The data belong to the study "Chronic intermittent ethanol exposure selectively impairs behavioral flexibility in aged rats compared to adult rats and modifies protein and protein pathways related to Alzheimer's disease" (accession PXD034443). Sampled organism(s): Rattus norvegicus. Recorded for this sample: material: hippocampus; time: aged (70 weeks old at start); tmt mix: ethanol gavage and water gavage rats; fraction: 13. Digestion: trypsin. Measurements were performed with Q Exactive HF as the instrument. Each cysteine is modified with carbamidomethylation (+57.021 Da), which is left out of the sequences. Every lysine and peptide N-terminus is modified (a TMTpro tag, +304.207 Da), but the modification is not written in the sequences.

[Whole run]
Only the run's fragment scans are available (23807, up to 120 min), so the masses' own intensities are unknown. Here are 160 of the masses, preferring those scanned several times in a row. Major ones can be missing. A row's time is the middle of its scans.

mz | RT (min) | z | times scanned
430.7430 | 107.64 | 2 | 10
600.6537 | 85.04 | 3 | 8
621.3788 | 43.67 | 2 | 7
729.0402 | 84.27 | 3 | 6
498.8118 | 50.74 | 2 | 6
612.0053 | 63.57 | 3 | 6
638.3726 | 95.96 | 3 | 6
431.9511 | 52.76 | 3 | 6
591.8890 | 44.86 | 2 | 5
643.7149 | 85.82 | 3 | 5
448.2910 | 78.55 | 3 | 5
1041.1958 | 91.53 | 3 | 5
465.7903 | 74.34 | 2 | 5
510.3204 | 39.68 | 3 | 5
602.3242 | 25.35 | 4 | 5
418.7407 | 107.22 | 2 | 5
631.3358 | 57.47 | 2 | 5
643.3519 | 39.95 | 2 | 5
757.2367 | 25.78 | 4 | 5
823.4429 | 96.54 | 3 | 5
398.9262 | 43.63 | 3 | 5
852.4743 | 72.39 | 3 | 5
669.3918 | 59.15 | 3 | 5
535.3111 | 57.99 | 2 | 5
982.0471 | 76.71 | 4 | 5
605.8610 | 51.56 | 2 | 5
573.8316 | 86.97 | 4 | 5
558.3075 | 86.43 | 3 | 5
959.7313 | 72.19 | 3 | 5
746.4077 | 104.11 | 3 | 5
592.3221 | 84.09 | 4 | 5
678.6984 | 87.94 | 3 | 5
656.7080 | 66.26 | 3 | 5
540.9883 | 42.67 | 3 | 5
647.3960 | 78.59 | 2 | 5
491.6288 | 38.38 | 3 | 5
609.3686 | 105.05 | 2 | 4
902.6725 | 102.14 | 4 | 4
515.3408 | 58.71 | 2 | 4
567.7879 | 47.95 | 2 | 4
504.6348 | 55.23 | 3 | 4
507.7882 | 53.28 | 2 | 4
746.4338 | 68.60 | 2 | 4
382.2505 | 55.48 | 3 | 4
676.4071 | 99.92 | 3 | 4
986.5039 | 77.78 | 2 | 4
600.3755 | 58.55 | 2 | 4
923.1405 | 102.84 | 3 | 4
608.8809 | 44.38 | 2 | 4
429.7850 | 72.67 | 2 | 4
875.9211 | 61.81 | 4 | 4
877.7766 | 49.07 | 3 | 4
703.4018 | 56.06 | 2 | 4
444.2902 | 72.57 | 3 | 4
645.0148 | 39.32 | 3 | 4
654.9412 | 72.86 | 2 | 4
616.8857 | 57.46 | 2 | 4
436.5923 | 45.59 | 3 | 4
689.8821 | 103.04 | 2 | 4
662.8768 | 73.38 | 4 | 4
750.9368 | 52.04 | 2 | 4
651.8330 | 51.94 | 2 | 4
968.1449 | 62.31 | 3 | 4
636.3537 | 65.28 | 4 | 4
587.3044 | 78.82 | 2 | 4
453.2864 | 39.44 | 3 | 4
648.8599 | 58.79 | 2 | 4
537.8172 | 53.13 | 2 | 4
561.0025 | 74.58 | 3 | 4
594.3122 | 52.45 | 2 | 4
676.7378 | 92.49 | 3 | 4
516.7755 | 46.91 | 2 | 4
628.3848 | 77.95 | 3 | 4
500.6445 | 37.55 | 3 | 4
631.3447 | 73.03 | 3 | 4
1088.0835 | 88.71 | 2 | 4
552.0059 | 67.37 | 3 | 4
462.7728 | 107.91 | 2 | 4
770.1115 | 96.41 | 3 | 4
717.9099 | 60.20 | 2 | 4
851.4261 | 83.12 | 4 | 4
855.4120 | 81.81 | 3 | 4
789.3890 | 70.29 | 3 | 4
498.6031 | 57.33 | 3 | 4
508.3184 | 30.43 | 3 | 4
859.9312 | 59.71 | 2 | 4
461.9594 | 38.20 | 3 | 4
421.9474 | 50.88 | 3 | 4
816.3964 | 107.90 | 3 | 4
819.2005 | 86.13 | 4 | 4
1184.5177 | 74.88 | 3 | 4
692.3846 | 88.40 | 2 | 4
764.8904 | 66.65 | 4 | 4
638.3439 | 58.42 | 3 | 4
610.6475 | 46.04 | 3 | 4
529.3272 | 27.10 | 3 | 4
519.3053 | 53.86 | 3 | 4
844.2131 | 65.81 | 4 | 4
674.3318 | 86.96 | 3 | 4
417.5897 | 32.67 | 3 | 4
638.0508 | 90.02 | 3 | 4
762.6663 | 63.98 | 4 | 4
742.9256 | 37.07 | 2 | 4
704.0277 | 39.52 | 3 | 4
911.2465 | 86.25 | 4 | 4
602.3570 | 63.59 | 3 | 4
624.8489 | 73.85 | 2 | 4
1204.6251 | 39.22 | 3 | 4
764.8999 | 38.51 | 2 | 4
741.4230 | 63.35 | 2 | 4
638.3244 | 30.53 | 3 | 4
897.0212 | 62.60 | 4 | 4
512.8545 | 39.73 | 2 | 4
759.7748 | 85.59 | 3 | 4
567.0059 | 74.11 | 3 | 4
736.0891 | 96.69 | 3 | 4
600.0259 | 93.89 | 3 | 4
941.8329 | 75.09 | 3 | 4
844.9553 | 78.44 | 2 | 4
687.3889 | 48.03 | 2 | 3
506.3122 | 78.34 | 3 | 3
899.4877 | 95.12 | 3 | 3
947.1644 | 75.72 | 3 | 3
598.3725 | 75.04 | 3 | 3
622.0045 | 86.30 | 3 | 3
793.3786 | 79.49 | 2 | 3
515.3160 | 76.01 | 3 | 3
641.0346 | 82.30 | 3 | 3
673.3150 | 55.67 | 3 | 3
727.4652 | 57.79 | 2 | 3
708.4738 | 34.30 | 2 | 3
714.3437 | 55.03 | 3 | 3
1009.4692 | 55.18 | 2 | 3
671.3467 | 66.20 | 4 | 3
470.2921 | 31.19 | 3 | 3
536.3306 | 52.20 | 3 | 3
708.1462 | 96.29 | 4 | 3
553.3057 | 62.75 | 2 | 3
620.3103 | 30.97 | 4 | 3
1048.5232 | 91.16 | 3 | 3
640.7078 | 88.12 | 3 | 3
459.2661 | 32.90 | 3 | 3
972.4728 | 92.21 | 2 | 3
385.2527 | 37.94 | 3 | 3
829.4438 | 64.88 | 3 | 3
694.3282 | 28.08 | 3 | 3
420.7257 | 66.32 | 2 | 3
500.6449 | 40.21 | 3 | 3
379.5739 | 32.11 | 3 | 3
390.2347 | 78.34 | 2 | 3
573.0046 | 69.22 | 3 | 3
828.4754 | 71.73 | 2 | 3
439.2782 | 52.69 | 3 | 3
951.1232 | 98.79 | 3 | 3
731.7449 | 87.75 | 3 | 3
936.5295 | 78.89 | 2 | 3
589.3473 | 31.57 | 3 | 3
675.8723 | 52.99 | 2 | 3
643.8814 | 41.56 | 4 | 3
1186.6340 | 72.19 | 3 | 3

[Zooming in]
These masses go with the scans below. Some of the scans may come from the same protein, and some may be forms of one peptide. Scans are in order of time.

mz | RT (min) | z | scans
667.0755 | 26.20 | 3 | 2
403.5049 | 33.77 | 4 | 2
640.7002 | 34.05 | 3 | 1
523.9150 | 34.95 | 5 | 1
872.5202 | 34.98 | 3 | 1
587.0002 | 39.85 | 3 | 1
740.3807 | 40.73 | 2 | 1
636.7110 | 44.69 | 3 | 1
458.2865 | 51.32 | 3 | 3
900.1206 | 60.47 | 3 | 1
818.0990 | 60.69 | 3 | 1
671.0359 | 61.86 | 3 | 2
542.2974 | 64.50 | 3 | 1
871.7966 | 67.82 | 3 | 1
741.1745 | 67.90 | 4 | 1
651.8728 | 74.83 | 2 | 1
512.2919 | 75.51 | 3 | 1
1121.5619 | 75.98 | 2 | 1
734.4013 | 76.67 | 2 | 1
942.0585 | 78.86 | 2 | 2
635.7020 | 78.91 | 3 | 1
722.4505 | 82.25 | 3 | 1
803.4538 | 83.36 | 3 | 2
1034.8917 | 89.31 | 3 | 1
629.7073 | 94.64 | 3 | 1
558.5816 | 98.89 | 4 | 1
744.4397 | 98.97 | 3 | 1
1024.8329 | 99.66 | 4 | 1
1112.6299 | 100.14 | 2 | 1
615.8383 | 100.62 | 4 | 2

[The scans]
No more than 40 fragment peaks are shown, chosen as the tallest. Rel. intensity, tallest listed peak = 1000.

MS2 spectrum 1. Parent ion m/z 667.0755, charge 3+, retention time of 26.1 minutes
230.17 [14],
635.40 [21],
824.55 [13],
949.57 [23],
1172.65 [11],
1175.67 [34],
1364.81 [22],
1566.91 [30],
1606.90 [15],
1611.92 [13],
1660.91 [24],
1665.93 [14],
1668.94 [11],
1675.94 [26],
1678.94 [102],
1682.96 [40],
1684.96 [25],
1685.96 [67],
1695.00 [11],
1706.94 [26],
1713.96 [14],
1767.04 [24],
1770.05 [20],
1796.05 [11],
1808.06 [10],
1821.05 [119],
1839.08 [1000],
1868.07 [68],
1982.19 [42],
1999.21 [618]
Call: SKPEASRPSK
Confidence in the match: moderate
From: NADH:ubiquinone oxidoreductase subunit V3 (Ndufv3, G3V644), if the peptide is right
Identified fragments:
635.40,y3
824.55,b2
949.57,y6
1175.67,y8
1364.81,b7
1999.21,parent

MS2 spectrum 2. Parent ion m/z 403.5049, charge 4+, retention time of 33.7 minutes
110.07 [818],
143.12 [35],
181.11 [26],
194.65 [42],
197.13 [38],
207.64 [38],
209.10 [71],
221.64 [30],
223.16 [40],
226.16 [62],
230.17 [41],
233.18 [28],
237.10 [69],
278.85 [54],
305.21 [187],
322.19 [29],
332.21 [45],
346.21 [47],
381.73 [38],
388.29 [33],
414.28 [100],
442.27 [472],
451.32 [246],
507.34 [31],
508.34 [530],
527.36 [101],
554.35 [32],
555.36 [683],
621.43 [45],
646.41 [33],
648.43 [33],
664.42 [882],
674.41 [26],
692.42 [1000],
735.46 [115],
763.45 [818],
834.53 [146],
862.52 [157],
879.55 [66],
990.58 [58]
Call: HLHAVQIGK
Confidence in the match: very high
From: Sortilin-related receptor (Sorl1, P0DSP1)
Identified fragments:
110.07,H immonium
181.11,HA-CO internal
209.10,HA internal
221.64,b1++
226.16,y1++
305.21,cleaved tag
322.19,LHA internal
414.28,a1
442.27,b1
451.32,y1
508.34,y2
527.36,a2
555.36,b2
621.43,y3
664.42,a3
674.41,b3-H2O
692.42,b3
735.46,a4
763.45,b4
834.53,a5
862.52,b5
990.58,b6

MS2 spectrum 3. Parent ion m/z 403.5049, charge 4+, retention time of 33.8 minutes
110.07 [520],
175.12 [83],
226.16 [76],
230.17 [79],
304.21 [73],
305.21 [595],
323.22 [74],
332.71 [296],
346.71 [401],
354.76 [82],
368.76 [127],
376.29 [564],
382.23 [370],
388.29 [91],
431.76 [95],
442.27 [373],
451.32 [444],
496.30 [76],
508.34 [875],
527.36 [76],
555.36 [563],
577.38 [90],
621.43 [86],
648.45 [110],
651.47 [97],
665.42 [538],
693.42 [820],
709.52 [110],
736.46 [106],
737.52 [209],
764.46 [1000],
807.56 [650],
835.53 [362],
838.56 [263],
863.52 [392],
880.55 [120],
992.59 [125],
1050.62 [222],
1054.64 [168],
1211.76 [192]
Same precursor as scan 2 and at about the same time. The peaks in common include that scan's b1, b2, y1, y1++, y2 and y3.
Call: HLHAVQIGK
Confidence in the match: very high
From: Sortilin-related receptor (Sorl1, P0DSP1)
Identified fragments:
110.07,H immonium
226.16,y1++
305.21,cleaved tag
346.71,b3++
382.23,b4++
431.76,b5++
442.27,b1
451.32,y1
508.34,y2
527.36,a2
555.36,b2
621.43,y3

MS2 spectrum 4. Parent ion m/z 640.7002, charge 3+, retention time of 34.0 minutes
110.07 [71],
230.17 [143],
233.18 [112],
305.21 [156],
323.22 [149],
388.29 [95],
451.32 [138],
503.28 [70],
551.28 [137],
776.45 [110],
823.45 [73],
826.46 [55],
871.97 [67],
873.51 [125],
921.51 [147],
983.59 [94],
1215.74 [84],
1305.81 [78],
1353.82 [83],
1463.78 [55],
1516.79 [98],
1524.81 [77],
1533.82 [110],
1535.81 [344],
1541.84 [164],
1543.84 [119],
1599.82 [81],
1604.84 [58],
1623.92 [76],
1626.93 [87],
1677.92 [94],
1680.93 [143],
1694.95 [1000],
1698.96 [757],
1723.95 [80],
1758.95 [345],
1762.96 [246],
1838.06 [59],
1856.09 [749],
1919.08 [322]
Call: MDKPQNM(+15.99)K
Confidence in the match: high
From: Calcium-dependent secretion activator 1 (Cadps, Q62717)
Identified fragments:
305.21,cleaved tag
451.32,y1
551.28,b2
873.51,y5-CH4SO
983.59,b3
1305.81,y6-CH4SO

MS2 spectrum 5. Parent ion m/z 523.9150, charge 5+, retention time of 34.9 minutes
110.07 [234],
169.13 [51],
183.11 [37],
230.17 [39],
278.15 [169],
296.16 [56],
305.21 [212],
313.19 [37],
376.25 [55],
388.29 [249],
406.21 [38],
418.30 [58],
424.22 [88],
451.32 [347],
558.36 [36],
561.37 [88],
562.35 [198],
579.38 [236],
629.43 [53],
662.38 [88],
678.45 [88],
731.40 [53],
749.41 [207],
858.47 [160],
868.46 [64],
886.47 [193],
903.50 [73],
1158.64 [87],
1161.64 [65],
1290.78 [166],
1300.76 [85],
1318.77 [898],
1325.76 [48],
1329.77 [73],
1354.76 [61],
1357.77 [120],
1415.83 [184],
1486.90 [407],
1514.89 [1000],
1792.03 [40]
Call: ATGQSHKPVPPTQVQK
Confidence in the match: very high
From: Calcium-dependent secretion activator 1 (Cadps, Q62717)
Identified fragments:
110.07,H immonium
278.15,PPT-H2O internal
296.16,PPT internal
305.21,cleaved tag
376.25,b1
424.22,PPTQ internal
451.32,y1
561.37,y2-H2O
562.35,y2-NH3
579.38,y2
629.43,KPV internal
662.38,b4
678.45,y3
731.40,b5-H2O
749.41,b5
858.47,a6
868.46,b6-H2O
886.47,b6
1290.78,a7
1300.76,b7-H2O
1318.77,b7
1415.83,b8
1486.90,a9
1514.89,b9
1792.03,b12-H2O

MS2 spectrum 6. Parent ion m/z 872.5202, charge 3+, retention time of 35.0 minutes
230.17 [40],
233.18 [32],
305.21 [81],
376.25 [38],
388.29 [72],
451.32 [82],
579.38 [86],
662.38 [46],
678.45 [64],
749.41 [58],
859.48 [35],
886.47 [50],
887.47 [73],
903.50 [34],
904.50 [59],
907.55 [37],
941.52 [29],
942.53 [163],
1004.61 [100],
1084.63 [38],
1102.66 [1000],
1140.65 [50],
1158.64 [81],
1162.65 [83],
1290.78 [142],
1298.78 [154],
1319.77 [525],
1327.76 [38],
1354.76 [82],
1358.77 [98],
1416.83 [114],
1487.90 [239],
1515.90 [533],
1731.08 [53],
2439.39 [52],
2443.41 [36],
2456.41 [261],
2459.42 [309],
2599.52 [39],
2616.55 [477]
The same neutral mass as scan 5, at another charge and at about the same time. Recurring here: that scan's b1, b4, b5, b6, y1, y2 and y3.
Call: ATGQSHKPVPPTQVQK
Confidence in the match: high
From: Calcium-dependent secretion activator 1 (Cadps, Q62717)
Identified fragments:
305.21,cleaved tag
376.25,b1
451.32,y1
579.38,y2
662.38,b4
678.45,y3
749.41,b5
886.47,b6
907.55,y5
1004.61,y6
1084.63,y7-NH3

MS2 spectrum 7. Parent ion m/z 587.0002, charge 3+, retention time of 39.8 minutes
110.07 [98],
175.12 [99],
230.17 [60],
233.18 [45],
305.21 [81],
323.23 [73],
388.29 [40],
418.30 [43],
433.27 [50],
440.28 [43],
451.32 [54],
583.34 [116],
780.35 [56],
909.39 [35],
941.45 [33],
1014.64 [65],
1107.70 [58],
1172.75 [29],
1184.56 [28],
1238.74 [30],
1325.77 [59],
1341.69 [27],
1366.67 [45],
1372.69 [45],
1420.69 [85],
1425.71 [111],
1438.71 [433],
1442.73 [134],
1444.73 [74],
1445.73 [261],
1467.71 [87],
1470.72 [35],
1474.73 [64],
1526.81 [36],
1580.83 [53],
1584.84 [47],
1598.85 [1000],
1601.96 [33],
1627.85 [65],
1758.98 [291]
Call: LKEQMSMQR
Confidence in the match: high
From: Exocyst complex component 6 (Exoc6, O54923)
Identified fragments:
175.12,y1
305.21,cleaved tag
418.30,b1
780.35,y6
909.39,y7
1107.70,b4
1238.74,b5
1325.77,b6
1341.69,y8
1758.98,parent

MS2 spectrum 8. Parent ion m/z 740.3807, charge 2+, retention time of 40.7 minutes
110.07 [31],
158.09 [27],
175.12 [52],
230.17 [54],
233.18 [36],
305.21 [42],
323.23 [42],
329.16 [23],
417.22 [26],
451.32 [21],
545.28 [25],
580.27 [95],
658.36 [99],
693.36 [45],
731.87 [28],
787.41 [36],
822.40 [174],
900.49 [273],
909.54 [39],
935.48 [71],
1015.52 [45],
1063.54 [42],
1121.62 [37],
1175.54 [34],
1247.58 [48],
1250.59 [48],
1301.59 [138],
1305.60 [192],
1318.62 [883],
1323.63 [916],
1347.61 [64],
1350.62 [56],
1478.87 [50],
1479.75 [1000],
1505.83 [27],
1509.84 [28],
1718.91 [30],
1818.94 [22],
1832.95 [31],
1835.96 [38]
Call: CDLEIQANGR
Confidence in the match: very high
From: Protein-glutamine gamma-glutamyltransferase 2 (Tgm2, Q9WVJ6)
Identified fragments:
158.09,y1-NH3
175.12,y1
305.21,cleaved tag
329.16,y3-NH3
417.22,y4
545.28,y5
580.27,b2
658.36,y6
693.36,b3
731.87,parent-NH3++
787.41,y7
822.40,b4
900.49,y8
935.48,b5
1015.52,y9
1063.54,b6
1479.75,parent

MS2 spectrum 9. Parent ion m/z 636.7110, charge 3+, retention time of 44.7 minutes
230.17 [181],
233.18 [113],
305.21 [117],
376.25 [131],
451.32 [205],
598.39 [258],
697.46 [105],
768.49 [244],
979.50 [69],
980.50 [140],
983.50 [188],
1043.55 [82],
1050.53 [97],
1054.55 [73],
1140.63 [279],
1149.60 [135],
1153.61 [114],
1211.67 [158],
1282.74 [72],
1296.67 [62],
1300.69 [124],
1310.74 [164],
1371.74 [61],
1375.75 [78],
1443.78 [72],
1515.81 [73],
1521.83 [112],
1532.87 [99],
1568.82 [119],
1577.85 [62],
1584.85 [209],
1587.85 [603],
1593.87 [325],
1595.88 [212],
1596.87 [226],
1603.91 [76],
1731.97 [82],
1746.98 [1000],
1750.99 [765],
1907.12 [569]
Call: CQKGEVFK
Confidence in the match: high
From: RCG60262 (rCG_60262, A6HRD3)
Identified fragments:
305.21,cleaved tag
451.32,y1
598.39,y2
697.46,y3
1211.67,b5
1282.74,a6
1310.74,b6

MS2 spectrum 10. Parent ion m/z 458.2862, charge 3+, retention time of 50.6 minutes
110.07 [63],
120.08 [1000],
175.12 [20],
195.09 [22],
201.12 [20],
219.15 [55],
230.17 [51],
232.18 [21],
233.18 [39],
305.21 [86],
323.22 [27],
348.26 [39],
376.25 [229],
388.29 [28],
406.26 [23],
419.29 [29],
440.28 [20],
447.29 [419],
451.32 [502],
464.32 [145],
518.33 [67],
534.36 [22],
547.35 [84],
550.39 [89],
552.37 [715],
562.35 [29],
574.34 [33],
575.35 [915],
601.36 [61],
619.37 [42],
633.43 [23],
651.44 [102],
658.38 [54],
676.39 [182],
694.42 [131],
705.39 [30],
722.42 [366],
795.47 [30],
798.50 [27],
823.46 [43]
Call: AAQFVTK
Confidence in the match: very high
From: Sortilin-related receptor (Sorl1, P0DSP1)
Identified fragments:
120.08,F immonium
201.12,VT internal
305.21,cleaved tag
348.26,a1
376.25,b1
419.29,a2
447.29,b2
451.32,y1
534.36,y2-H2O
547.35,a3
552.37,y2
575.35,b3
633.43,y3-H2O
651.44,y3
694.42,a4
705.39,b4-NH3
722.42,b4
798.50,y4

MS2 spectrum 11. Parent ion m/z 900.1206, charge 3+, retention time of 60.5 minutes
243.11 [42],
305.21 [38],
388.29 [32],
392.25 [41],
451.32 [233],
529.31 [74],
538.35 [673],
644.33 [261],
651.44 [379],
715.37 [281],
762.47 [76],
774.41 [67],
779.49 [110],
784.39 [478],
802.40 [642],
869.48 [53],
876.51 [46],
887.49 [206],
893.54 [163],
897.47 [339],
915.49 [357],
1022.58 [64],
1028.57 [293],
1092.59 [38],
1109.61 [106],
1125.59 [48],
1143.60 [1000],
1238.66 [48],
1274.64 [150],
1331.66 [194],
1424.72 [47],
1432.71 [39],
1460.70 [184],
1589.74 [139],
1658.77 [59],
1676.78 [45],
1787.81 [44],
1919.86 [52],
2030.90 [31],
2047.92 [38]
Call: SHN(+0.98)ASIIDMGEESENQLSK
Confidence in the match: very high
From: Calcium-dependent secretion activator 1 (Cadps, Q62717)
Identified fragments:
243.11,NQ internal
305.21,cleaved tag
392.25,b1
451.32,y1
529.31,b2
538.35,y2
644.33,b3
651.44,y3
715.37,b4
762.47,y4-NH3
774.41,a5
779.49,y4
784.39,b5-H2O
802.40,b5
876.51,y5-NH3
887.49,a6
893.54,y5
897.47,b6-H2O
915.49,b6
1022.58,y6
1028.57,b7
1092.59,y7-NH3
1109.61,y7
1125.59,b8-H2O
1143.60,b8
1238.66,y8
1274.64,b9
1331.66,b10
1424.72,y10
1432.71,a11
1460.70,b11
1589.74,b12
1658.77,b13-H2O
1676.78,b13
1787.81,b14-H2O
1919.86,b15
2030.90,b16-NH3
2047.92,b16

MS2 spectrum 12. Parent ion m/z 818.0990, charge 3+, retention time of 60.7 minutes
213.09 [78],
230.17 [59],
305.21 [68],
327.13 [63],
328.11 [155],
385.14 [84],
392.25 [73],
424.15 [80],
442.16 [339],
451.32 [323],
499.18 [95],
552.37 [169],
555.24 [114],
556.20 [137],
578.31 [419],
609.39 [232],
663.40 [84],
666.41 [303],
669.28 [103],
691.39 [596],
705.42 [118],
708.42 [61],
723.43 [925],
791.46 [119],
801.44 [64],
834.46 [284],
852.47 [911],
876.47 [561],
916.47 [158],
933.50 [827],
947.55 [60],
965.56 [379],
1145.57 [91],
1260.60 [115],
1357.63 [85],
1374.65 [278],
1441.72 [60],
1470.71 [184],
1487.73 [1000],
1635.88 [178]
Call: SGELQGGPDDNLIEGGGTK
Confidence in the match: very high
From: Exocyst complex component 4 (Exoc4, Q62824)
Identified fragments:
213.09,PD internal
305.21,cleaved tag
327.13,GGPD internal
328.11,PDD internal
385.14,GPDD internal
392.25,b1
442.16,PDDN internal
451.32,y1
552.37,y2
555.24,PDDNL internal
578.31,b3
609.39,y3
663.40,a4
666.41,y4
691.39,b4
705.42,y5-H2O
723.43,y5
801.44,b5-H2O
834.46,y6-H2O
852.47,y6
876.47,b6
916.47,b7-NH3
933.50,b7
947.55,y7-H2O
965.56,y7
1145.57,b9
1260.60,b10
1374.65,b11
1470.71,b12-NH3
1487.73,b12

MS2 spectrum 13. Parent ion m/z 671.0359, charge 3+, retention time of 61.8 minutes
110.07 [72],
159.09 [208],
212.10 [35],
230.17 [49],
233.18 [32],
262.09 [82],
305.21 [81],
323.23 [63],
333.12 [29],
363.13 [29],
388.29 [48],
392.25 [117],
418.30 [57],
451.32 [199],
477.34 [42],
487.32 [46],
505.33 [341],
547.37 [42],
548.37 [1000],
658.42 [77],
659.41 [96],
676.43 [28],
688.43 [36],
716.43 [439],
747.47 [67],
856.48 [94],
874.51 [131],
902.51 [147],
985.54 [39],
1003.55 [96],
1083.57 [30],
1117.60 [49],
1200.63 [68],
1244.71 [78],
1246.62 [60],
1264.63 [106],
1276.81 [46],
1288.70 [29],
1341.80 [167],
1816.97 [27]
Call: SLPNWTNM(+15.99)AQPK
Confidence in the match: very high
From: Exocyst complex component 4 (Exoc4, Q62824)
Identified fragments:
159.09,W immonium
212.10,PN internal
262.09,NM(+15.99) internal
305.21,cleaved tag
333.12,NM(+15.99)A internal
363.13,TNM(+15.99) internal
392.25,b1
451.32,y1
477.34,a2
487.32,b2-H2O
505.33,b2
548.37,y2
658.42,y3-H2O
659.41,y3-NH3
676.43,y3
688.43,a4
716.43,b4
747.47,y4
874.51,a5
902.51,b5
985.54,b6-H2O
1003.55,b6
1117.60,b7
1200.63,b8-CH4SO
1246.62,b8-H2O
1264.63,b8

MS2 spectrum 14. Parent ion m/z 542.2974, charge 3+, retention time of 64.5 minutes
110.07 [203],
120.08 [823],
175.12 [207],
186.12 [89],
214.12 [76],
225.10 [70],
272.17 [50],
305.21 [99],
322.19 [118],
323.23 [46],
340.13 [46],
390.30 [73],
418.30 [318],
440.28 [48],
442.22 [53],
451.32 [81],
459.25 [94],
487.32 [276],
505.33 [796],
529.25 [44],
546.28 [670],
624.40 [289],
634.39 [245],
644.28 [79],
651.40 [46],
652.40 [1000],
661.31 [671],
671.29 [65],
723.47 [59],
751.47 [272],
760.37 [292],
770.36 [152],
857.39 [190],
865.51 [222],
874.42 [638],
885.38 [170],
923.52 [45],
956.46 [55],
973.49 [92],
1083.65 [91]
Call: LSFVNVDSHFR
Confidence in the match: very high
From: Alpha-2-macroglobulin (A2m, P06238)
Identified fragments:
110.07,H immonium
120.08,F immonium
175.12,y1
186.12,VN-CO internal
214.12,VN internal
225.10,SH internal
305.21,cleaved tag
322.19,y2
340.13,DSH internal
390.30,a1
418.30,b1
442.22,y3-NH3
459.25,y3
487.32,b2-H2O
505.33,b2
529.25,y4-NH3
546.28,y4
624.40,a3
634.39,b3-H2O
644.28,y5-NH3
652.40,b3
661.31,y5
723.47,a4
751.47,b4
760.37,y6
857.39,y7-NH3
865.51,b5
874.42,y7
956.46,y8-NH3
973.49,y8

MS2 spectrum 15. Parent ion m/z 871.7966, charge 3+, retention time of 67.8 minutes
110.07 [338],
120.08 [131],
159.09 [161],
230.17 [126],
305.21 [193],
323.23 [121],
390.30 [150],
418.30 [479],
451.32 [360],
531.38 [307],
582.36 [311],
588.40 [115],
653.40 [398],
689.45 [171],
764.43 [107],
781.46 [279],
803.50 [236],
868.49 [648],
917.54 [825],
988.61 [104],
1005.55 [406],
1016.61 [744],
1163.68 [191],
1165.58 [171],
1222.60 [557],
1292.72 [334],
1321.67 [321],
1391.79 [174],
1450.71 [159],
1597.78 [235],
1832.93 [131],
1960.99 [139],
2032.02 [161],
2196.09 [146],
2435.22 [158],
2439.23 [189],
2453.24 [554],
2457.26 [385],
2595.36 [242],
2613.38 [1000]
Call: IIGTNNVFEVGCHSQAMK
Confidence in the match: very high
From: Dynactin subunit 6 (Dctn6, A0A8I5Y4I3)
Identified fragments:
110.07,H immonium
120.08,F immonium
305.21,cleaved tag
390.30,a1
418.30,b1
451.32,y1
531.38,b2
582.36,y2
588.40,b3
653.40,y3
689.45,b4
764.43,y4-NH3
781.46,y4
803.50,b5
868.49,y5
917.54,b6
988.61,a7
1005.55,y6
1016.61,b7
1163.68,b8
1165.58,y7
1222.60,y8
1292.72,b9
1321.67,y9
1391.79,b10
1450.71,y10
1597.78,y11
1832.93,b14
1960.99,b15
2032.02,b16
2196.09,y17
2613.38,parent

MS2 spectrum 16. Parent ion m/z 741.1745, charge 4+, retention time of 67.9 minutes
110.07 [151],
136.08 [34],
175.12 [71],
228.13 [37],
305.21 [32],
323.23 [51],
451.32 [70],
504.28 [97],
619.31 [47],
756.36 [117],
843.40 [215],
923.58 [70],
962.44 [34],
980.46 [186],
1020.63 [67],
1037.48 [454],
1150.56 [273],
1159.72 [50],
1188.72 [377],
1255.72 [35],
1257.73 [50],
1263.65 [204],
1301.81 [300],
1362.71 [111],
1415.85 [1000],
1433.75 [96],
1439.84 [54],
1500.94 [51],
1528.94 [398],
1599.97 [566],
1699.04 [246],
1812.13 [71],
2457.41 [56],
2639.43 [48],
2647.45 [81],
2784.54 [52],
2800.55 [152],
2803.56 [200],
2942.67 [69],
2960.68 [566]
Call: EKGPPALNIAVLLGHSHDVTER
Confidence in the match: very high
From: Glutamate receptor ionotropic, NMDA 2A (Grin2a, Q00959)
Identified fragments:
110.07,H immonium
175.12,y1
228.13,LN internal
305.21,cleaved tag
504.28,y4
619.31,y5
756.36,y6
843.40,y7
923.58,b3
962.44,y8-H2O
980.46,y8
1020.63,b4
1037.48,y9
1150.56,y10
1188.72,b6
1255.72,y21-H2O++
1263.65,y11
1301.81,b7
1362.71,y12
1415.85,b8
1433.75,y13
1500.94,a9
1528.94,b9
1599.97,b10
1699.04,b11
1812.13,b12

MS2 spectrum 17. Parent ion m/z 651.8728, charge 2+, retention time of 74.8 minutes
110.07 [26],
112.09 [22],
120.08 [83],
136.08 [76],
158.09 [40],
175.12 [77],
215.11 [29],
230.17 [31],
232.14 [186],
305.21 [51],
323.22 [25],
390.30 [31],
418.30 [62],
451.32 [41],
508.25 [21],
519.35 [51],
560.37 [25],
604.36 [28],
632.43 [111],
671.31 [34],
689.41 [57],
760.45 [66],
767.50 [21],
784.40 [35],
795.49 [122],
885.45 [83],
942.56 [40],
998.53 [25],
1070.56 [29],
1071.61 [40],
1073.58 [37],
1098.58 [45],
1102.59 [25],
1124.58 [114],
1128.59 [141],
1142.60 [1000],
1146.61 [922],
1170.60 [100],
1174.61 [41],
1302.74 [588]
Call: LTLYFEGR
Confidence in the match: very high
From: Protein-glutamine gamma-glutamyltransferase 2 (Tgm2, Q9WVJ6)
Identified fragments:
112.09,R-NH3 immonium
120.08,F immonium
136.08,Y immonium
158.09,y1-NH3
175.12,y1
215.11,y2-NH3
232.14,y2
305.21,cleaved tag
390.30,a1
418.30,b1
508.25,y4
519.35,b2
632.43,b3
671.31,y5
767.50,a4
784.40,y6
795.49,b4
885.45,y7
942.56,b5
1071.61,b6
1302.74,parent

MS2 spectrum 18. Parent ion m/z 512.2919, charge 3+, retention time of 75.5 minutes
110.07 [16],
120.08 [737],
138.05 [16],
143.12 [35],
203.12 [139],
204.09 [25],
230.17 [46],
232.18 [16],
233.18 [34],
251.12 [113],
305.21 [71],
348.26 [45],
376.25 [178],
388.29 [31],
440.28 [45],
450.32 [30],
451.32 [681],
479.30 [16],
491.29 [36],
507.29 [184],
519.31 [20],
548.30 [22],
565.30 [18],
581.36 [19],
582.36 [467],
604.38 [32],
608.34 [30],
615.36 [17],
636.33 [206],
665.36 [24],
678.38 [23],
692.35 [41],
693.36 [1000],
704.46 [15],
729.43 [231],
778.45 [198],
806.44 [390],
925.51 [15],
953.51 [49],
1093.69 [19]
Call: AMEGIFMK
Confidence in the match: high
Identified fragments:
120.08,F immonium
305.21,cleaved tag
348.26,a1
376.25,b1
451.32,y1
479.30,a2
507.29,b2
582.36,y2
608.34,a3
636.33,b3
665.36,a4
693.36,b4
729.43,y3
778.45,a5
806.44,b5
925.51,a6
953.51,b6

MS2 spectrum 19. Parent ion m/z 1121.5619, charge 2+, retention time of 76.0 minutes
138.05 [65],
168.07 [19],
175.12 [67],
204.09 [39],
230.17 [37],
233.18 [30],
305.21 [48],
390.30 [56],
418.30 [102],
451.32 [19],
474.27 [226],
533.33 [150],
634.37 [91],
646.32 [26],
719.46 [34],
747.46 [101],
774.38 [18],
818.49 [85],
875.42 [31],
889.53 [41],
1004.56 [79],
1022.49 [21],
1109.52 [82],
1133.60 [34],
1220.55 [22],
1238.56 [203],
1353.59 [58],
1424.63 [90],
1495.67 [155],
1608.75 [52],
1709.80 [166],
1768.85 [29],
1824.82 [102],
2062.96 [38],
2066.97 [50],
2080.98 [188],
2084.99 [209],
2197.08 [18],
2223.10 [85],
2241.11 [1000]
Call: IDTIAADESFTQGDLGER
Confidence in the match: very high
From: Ephrin type-A receptor 7 (Epha7, P54759)
Identified fragments:
175.12,y1
305.21,cleaved tag
390.30,a1
418.30,b1
474.27,y4
533.33,b2
634.37,b3
646.32,y6
719.46,a4
747.46,b4
774.38,y7
818.49,b5
875.42,y8
889.53,b6
1004.56,b7
1022.49,y9
1109.52,y10
1133.60,b8
1220.55,y11-H2O
1238.56,y11
1353.59,y12
1424.63,y13
1495.67,y14
1608.75,y15
1709.80,y16
1768.85,b14
1824.82,y17

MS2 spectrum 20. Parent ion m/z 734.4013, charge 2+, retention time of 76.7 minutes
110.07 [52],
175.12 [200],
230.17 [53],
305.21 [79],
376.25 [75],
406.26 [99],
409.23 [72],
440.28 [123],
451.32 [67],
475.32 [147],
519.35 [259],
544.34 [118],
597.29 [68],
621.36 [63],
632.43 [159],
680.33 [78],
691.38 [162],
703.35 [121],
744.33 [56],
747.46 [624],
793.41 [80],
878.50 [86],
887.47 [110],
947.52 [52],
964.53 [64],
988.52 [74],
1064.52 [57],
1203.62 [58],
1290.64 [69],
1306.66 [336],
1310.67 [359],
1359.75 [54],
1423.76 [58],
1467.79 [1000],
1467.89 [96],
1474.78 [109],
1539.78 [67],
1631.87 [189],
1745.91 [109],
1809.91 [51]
Call: VICTWLTDR
Confidence in the match: moderate
From: Calcium-dependent secretion activator 1 (Cadps, Q62717), if the peptide is right
Identified fragments:
175.12,y1
305.21,cleaved tag
964.53,b5
1064.52,y8
1467.79,parent

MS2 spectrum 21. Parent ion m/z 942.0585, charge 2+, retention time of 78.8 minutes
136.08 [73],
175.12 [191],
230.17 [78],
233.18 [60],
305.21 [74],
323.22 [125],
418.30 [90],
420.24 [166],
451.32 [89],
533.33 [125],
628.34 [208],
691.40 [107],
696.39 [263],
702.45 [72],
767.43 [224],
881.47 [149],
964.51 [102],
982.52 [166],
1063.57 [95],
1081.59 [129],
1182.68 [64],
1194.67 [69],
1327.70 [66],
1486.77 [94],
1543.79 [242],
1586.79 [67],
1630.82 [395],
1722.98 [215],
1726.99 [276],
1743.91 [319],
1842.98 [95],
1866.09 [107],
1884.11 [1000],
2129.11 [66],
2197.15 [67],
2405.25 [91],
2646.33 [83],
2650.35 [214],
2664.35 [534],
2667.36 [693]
Call: LQGVLDSTLNSK
Confidence in the match: high
From: Calcium-dependent secretion activator 1 (Cadps, Q62717)
Identified fragments:
305.21,cleaved tag
418.30,b1
451.32,y1
702.45,b4

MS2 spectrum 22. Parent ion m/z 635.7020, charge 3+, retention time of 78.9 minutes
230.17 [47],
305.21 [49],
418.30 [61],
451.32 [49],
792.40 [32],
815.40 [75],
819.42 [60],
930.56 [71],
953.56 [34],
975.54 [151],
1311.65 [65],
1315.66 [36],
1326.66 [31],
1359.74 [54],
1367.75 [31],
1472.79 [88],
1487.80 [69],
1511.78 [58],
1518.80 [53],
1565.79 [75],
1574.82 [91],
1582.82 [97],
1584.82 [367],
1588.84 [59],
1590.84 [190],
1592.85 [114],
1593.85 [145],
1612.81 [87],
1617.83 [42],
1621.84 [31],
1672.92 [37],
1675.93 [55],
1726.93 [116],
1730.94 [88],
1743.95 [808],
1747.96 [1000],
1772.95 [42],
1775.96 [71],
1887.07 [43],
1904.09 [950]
Call: LQGVLDSTLNSK + a sodium ion in place of a proton (+21.982 Da) (site open)
Confidence in the match: low
From: Calcium-dependent secretion activator 1 (Cadps, Q62717), if the peptide is right
Identified fragments:
305.21,cleaved tag
418.30,b1
451.32,y1
953.56,y6
1359.74,y10
1367.75,b10
1487.80,y11

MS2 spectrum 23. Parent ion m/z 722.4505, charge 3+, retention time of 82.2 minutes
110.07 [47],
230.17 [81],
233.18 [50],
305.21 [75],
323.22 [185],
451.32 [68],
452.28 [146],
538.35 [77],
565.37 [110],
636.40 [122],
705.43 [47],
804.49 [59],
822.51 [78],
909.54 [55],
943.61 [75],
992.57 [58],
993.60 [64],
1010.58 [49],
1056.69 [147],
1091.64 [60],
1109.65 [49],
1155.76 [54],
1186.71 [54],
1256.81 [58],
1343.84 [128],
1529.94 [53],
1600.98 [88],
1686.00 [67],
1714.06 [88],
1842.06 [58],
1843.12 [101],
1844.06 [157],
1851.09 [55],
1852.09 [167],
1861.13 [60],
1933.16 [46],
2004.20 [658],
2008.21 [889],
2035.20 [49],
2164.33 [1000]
Call: no confident match

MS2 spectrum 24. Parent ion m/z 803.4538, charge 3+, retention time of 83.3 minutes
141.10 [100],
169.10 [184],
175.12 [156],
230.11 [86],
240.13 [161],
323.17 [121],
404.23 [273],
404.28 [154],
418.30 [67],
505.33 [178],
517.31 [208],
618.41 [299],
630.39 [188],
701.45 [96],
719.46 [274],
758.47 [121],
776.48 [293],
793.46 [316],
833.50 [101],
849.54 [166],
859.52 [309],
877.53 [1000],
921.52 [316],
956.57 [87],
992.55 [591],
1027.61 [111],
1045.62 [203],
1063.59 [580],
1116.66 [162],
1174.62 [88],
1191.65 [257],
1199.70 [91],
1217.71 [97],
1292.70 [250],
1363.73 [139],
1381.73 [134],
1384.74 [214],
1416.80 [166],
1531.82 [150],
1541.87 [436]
Call: VTITGTPAATQAAQYLITQR
Confidence in the match: very high
From: RNA-binding protein Nova-1 (Nova1, Q80WA4)
Identified fragments:
141.10,PA-CO internal
169.10,PA internal
175.12,y1
230.11,TQ internal
240.13,PAA internal
404.23,y3
404.28,b1
505.33,b2
517.31,y4
618.41,b3
630.39,y5
701.45,b4-H2O
719.46,b4
758.47,b5-H2O
776.48,b5
793.46,y6
849.54,a6
859.52,b6-H2O
877.53,b6
921.52,y7
956.57,b7-H2O
992.55,y8
1027.61,b8-H2O
1045.62,b8
1063.59,y9
1116.66,b9
1174.62,y10-NH3
1191.65,y10
1199.70,b10-H2O
1217.71,b10
1292.70,y11
1363.73,y12
1416.80,b12
1531.82,y14

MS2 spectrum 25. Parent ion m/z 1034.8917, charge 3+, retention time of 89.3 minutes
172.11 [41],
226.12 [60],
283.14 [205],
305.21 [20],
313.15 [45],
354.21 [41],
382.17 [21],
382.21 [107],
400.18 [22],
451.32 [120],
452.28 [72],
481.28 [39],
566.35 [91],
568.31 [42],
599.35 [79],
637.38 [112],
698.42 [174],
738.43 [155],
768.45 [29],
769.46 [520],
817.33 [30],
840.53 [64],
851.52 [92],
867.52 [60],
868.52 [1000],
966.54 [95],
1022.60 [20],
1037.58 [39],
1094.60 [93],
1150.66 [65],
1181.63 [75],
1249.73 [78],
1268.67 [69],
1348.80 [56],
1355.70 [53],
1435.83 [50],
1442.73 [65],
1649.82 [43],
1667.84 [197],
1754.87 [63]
Call: FFVAVPGQVVSPQSSSSGADLTADK
Confidence in the match: very high
From: C-Jun-amino-terminal kinase-interacting protein 4 (Spag9, A0A8I5ZJK4)
Identified fragments:
226.12,PQ internal
283.14,PGQ internal
305.21,cleaved tag
313.15,SPQ internal
382.21,VPGQ internal
400.18,SPQS internal
451.32,y1
452.28,b1
481.28,PGQVV internal
566.35,y2
568.31,PGQVVS internal
599.35,b2
637.38,y3
698.42,b3
738.43,y4
769.46,b4
840.53,a5
851.52,y5
868.52,b5
966.54,y6
1022.60,b7
1037.58,y7
1094.60,y8
1150.66,b8
1181.63,y9
1249.73,b9
1268.67,y10
1348.80,b10
1355.70,y11
1435.83,b11
1442.73,y12
1649.82,y14-H2O
1667.84,y14
1754.87,y15

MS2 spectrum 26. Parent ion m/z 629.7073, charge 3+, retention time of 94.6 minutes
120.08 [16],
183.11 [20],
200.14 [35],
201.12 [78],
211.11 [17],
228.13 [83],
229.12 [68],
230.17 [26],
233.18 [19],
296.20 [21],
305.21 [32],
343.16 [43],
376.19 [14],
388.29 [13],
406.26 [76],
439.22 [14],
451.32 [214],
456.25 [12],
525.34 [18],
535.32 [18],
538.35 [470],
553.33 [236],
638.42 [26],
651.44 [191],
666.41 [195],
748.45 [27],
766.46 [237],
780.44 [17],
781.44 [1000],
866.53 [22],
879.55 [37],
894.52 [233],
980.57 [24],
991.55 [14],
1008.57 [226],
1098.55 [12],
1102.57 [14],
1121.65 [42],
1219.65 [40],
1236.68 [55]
Call: TFLDLNLDLSK
Confidence in the match: very high
From: NADH:ubiquinone oxidoreductase subunit V3 (Ndufv3, G3V644)
Identified fragments:
120.08,F immonium
183.11,LS-H2O internal
200.14,LN-CO internal
201.12,LS internal
228.13,LN internal
229.12,LD internal
305.21,cleaved tag
343.16,DLN internal
376.19,FLD internal
406.26,b1
451.32,y1
456.25,LDLN internal
525.34,a2
535.32,b2-H2O
538.35,y2
553.33,b2
638.42,a3
651.44,y3
666.41,b3
748.45,y4-H2O
766.46,y4
781.44,b4
866.53,a5
879.55,y5
894.52,b5
980.57,a6
991.55,b6-NH3
1008.57,b6
1121.65,b7
1219.65,b8-NH3
1236.68,b8

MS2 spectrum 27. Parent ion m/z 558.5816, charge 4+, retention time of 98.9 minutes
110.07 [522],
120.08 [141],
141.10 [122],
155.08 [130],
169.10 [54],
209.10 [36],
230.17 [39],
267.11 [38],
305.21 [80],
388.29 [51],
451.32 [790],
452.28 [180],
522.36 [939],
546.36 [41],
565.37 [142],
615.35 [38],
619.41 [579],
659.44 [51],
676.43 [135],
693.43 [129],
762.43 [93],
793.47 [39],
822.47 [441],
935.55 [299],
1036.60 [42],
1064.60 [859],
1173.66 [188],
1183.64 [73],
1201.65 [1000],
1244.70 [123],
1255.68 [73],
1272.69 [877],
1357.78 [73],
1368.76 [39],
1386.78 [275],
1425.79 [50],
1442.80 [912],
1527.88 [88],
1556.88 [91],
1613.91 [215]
Call: FIQEIEHALGLGPAK
Confidence in the match: very high
From: Exocyst complex component 4 (Exoc4, Q62824)
Identified fragments:
110.07,H immonium
120.08,F immonium
141.10,PA-CO internal
155.08,GP internal
169.10,PA internal
209.10,HA internal
267.11,EH internal
305.21,cleaved tag
451.32,y1
452.28,b1
522.36,y2
565.37,b2
619.41,y3
676.43,y4
693.43,b3
822.47,b4
935.55,b5
1036.60,a6
1064.60,b6
1173.66,a7
1183.64,b7-H2O
1201.65,b7
1244.70,a8
1272.69,b8
1442.80,b10

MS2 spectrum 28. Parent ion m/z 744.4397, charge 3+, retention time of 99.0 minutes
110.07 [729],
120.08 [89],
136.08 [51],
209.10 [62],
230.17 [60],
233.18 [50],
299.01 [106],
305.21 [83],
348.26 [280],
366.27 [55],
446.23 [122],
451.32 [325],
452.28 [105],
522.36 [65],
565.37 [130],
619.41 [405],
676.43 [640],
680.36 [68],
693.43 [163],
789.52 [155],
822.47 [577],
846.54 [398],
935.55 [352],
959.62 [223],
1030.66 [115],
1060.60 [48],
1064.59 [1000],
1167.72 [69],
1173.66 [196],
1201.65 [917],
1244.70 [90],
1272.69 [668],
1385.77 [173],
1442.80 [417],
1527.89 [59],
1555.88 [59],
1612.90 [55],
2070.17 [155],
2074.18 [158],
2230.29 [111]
Same neutral mass as scan 27, in a different charge state and at about the same time. The peaks in common include scan 27's b6, b7, b8, b10, y1, y2, y3 and y4.
Call: FIQEIEHALGLGPAK
Confidence in the match: very high
From: Exocyst complex component 4 (Exoc4, Q62824)
Identified fragments:
110.07,H immonium
120.08,F immonium
209.10,HA internal
305.21,cleaved tag
451.32,y1
452.28,b1
522.36,y2
565.37,b2
619.41,y3
676.43,y4
693.43,b3
789.52,y5
822.47,b4
846.54,y6
935.55,b5
959.62,y7
1030.66,y8
1064.59,b6
1167.72,y9
1173.66,a7
1201.65,b7
1244.70,a8
1272.69,b8
1385.77,b9
1442.80,b10
1527.89,a11
1555.88,b11
1612.90,b12

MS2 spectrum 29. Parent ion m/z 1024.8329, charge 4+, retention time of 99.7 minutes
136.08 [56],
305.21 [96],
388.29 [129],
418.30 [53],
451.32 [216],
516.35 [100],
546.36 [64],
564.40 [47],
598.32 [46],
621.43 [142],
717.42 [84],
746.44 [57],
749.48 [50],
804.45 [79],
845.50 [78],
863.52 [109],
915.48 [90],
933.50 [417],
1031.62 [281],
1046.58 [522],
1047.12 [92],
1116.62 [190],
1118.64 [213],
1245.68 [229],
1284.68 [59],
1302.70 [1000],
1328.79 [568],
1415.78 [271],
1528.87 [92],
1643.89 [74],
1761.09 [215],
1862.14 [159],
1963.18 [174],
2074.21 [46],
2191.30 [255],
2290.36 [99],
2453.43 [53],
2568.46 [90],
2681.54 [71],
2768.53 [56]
Call: LQGNSEIAQGILDYVVETTKPISPANQGIK
Confidence in the match: very high
From: Krev interaction trapped protein 1 (Krit1, A6K277)
Identified fragments:
136.08,Y immonium
305.21,cleaved tag
418.30,b1
451.32,y1
546.36,b2
564.40,y2
621.43,y3
717.42,b4
749.48,y4
804.45,b5
863.52,y5
915.48,b6-H2O
933.50,b6
1031.62,y7
1046.58,b7
1245.68,b9
1284.68,b10-H2O
1302.70,b10
1328.79,y10
1415.78,b11
1528.87,b12
1643.89,b13
1761.09,y11
1862.14,y12
1963.18,y13
2074.21,y14-H2O
2191.30,y15
2290.36,y16
2453.43,y17
2568.46,y18
2681.54,y19
2768.53,b20

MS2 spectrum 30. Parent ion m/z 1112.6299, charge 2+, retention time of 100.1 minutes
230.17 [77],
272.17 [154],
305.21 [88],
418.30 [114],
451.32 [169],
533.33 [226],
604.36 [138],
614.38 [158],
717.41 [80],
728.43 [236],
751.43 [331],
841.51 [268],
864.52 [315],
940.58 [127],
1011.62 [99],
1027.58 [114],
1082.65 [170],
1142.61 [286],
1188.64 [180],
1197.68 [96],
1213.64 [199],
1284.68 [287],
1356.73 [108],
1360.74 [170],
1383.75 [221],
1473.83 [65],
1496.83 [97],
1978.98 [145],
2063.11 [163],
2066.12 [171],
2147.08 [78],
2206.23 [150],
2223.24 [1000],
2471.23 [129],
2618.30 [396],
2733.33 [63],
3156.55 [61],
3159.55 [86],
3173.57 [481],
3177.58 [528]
Call: LDAFIYDAAVLNYK
Confidence in the match: very high
From: Glutamate receptor ionotropic, NMDA 2A (Grin2a, Q00959)
Identified fragments:
305.21,cleaved tag
418.30,b1
451.32,y1
533.33,b2
604.36,b3
614.38,y2
728.43,y3
751.43,b4
841.51,y4
864.52,b5
940.58,y5
1011.62,y6
1027.58,b6
1082.65,y7
1142.61,b7
1197.68,y8
1213.64,b8
1284.68,b9
1360.74,y9
1383.75,b10
1473.83,y10
1496.83,b11

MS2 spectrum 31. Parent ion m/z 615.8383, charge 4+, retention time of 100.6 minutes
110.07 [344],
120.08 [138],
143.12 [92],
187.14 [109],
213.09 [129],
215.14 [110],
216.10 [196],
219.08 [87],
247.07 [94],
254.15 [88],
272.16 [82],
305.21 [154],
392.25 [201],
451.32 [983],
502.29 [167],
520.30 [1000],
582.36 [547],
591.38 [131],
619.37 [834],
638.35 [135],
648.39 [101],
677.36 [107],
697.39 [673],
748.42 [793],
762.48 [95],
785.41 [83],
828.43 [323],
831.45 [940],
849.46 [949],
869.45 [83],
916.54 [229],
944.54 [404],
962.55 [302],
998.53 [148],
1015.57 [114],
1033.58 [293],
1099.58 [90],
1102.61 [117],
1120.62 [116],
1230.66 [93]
Call: SQVETLASQLTGLMDMK
Confidence in the match: very high
From: Sortilin-related receptor (Sorl1, P0DSP1)
Identified fragments:
187.14,TL-CO internal
215.14,TL internal
216.10,SQ internal
219.08,MD-CO internal
247.07,MD internal
254.15,LAS-H2O internal
272.16,LAS internal
305.21,cleaved tag
392.25,b1
451.32,y1
502.29,b2-H2O
520.30,b2
582.36,y2
591.38,a3
619.37,b3
697.39,y3
748.42,b4
828.43,y4
831.45,b5-H2O
849.46,b5
944.54,b6-H2O
962.55,b6
998.53,y6
1015.57,b7-H2O
1033.58,b7
1099.58,y7
1102.61,b8-H2O
1120.62,b8
1230.66,b9-H2O

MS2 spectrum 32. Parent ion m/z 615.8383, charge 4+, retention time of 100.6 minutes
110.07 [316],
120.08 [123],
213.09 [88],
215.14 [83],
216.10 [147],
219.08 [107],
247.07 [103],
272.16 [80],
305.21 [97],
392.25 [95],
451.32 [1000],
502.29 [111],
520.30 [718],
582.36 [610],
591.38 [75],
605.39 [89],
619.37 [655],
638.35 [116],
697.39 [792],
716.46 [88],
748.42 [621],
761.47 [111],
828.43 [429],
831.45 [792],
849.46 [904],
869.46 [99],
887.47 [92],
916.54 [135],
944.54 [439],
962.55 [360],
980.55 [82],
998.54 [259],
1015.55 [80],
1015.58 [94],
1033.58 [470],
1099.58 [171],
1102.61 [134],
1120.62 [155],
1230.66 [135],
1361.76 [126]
The same precursor as scan 31 and at about the same time. The peaks in common include that scan's b7, b8, y1, y2, y3, y4, y6 and y7.
Call: SQVETLASQLTGLMDMK
Confidence in the match: very high
From: Sortilin-related receptor (Sorl1, P0DSP1)
Identified fragments:
215.14,TL internal
216.10,SQ internal
219.08,MD-CO internal
247.07,MD internal
272.16,LAS internal
305.21,cleaved tag
392.25,b1
451.32,y1
502.29,b2-H2O
520.30,b2
582.36,y2
591.38,a3
619.37,b3
697.39,y3
748.42,b4
828.43,y4
831.45,b5-H2O
849.46,b5
944.54,b6-H2O
962.55,b6
998.54,y6
1015.58,b7-H2O
1033.58,b7
1099.58,y7
1102.61,b8-H2O
1120.62,b8
1230.66,b9-H2O
1361.76,b10

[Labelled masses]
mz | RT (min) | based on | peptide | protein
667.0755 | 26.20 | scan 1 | SKPEASRPSK (uncertain) | Ndufv3, if the peptide is right
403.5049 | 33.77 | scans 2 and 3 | HLHAVQIGK | Sorl1
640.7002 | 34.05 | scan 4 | MDKPQNM(+15.99)K | Cadps
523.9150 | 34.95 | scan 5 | ATGQSHKPVPPTQVQK | Cadps
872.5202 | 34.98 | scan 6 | ATGQSHKPVPPTQVQK | Cadps
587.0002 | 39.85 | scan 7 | LKEQMSMQR | Exoc6
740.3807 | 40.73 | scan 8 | CDLEIQANGR | Tgm2
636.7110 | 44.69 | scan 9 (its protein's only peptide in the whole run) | CQKGEVFK | RCG60262 (A6HRD3) (rests on one peptide)
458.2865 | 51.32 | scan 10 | AAQFVTK | Sorl1
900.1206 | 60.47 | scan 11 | SHN(+0.98)ASIIDMGEESENQLSK | Cadps
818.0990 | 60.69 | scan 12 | SGELQGGPDDNLIEGGGTK | Exoc4
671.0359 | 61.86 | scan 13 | SLPNWTNM(+15.99)AQPK | Exoc4
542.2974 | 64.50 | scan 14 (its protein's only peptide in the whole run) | LSFVNVDSHFR | A2m (rests on one peptide)
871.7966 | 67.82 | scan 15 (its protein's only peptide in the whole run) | IIGTNNVFEVGCHSQAMK | Dctn6 (rests on one peptide)
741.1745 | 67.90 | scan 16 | EKGPPALNIAVLLGHSHDVTER | Grin2a
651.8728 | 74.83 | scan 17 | LTLYFEGR | Tgm2
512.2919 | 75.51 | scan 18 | AMEGIFMK | -
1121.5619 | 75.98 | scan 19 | IDTIAADESFTQGDLGER | Epha7
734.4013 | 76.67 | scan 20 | VICTWLTDR (uncertain) | Cadps, if the peptide is right
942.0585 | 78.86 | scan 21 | LQGVLDSTLNSK | Cadps
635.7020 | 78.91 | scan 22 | LQGVLDSTLNSK and a sodium ion in place of a proton (+21.982 Da), position not fixed by the fragments (only a guess) | Cadps, if the peptide is right
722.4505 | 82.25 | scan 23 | unlabelled | -
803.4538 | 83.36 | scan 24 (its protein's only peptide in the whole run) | VTITGTPAATQAAQYLITQR | Nova1 (rests on one peptide)
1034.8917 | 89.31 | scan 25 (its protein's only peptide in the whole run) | FFVAVPGQVVSPQSSSSGADLTADK | Spag9 (rests on one peptide)
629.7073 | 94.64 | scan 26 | TFLDLNLDLSK | Ndufv3
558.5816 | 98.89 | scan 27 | FIQEIEHALGLGPAK | Exoc4
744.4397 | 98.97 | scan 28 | FIQEIEHALGLGPAK | Exoc4
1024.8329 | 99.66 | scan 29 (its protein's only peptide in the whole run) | LQGNSEIAQGILDYVVETTKPISPANQGIK | Krit1 (rests on one peptide)
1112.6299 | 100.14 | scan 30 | LDAFIYDAAVLNYK | Grin2a
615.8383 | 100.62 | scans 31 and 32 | SQVETLASQLTGLMDMK | Sorl1

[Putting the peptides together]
- Scans 2, 3, 10, 31 and 32: 3 peptides of Sortilin-related receptor (Sorl1, P0DSP1). These scans cover residues 337-343, 992-1008 and 1938-1946 of its 2215 residues.
- Scans 4, 5, 6, 11 and 21: 4 peptides of Calcium-dependent secretion activator 1 (Cadps, Q62717). These scans cover residues 371-389, 514-521, 620-635 and 1238-1249 of its 1289 residues. Scans 20 and 22 may belong here too.
- Scans 8 and 17: 2 peptides of Protein-glutamine gamma-glutamyltransferase 2 (Tgm2, Q9WVJ6). These scans cover residues 10-19 and 41-48 of its 686 residues.
- Scans 12, 13, 27 and 28: 3 peptides of Exocyst complex component 4 (Exoc4, Q62824). These scans cover residues 469-487, 507-521 and 652-663 of its 975 residues.
- Scans 16 and 30: 2 peptides of Glutamate receptor ionotropic, NMDA 2A (Grin2a, Q00959). These scans cover residues 28-49 and 725-738 of its 1464 residues.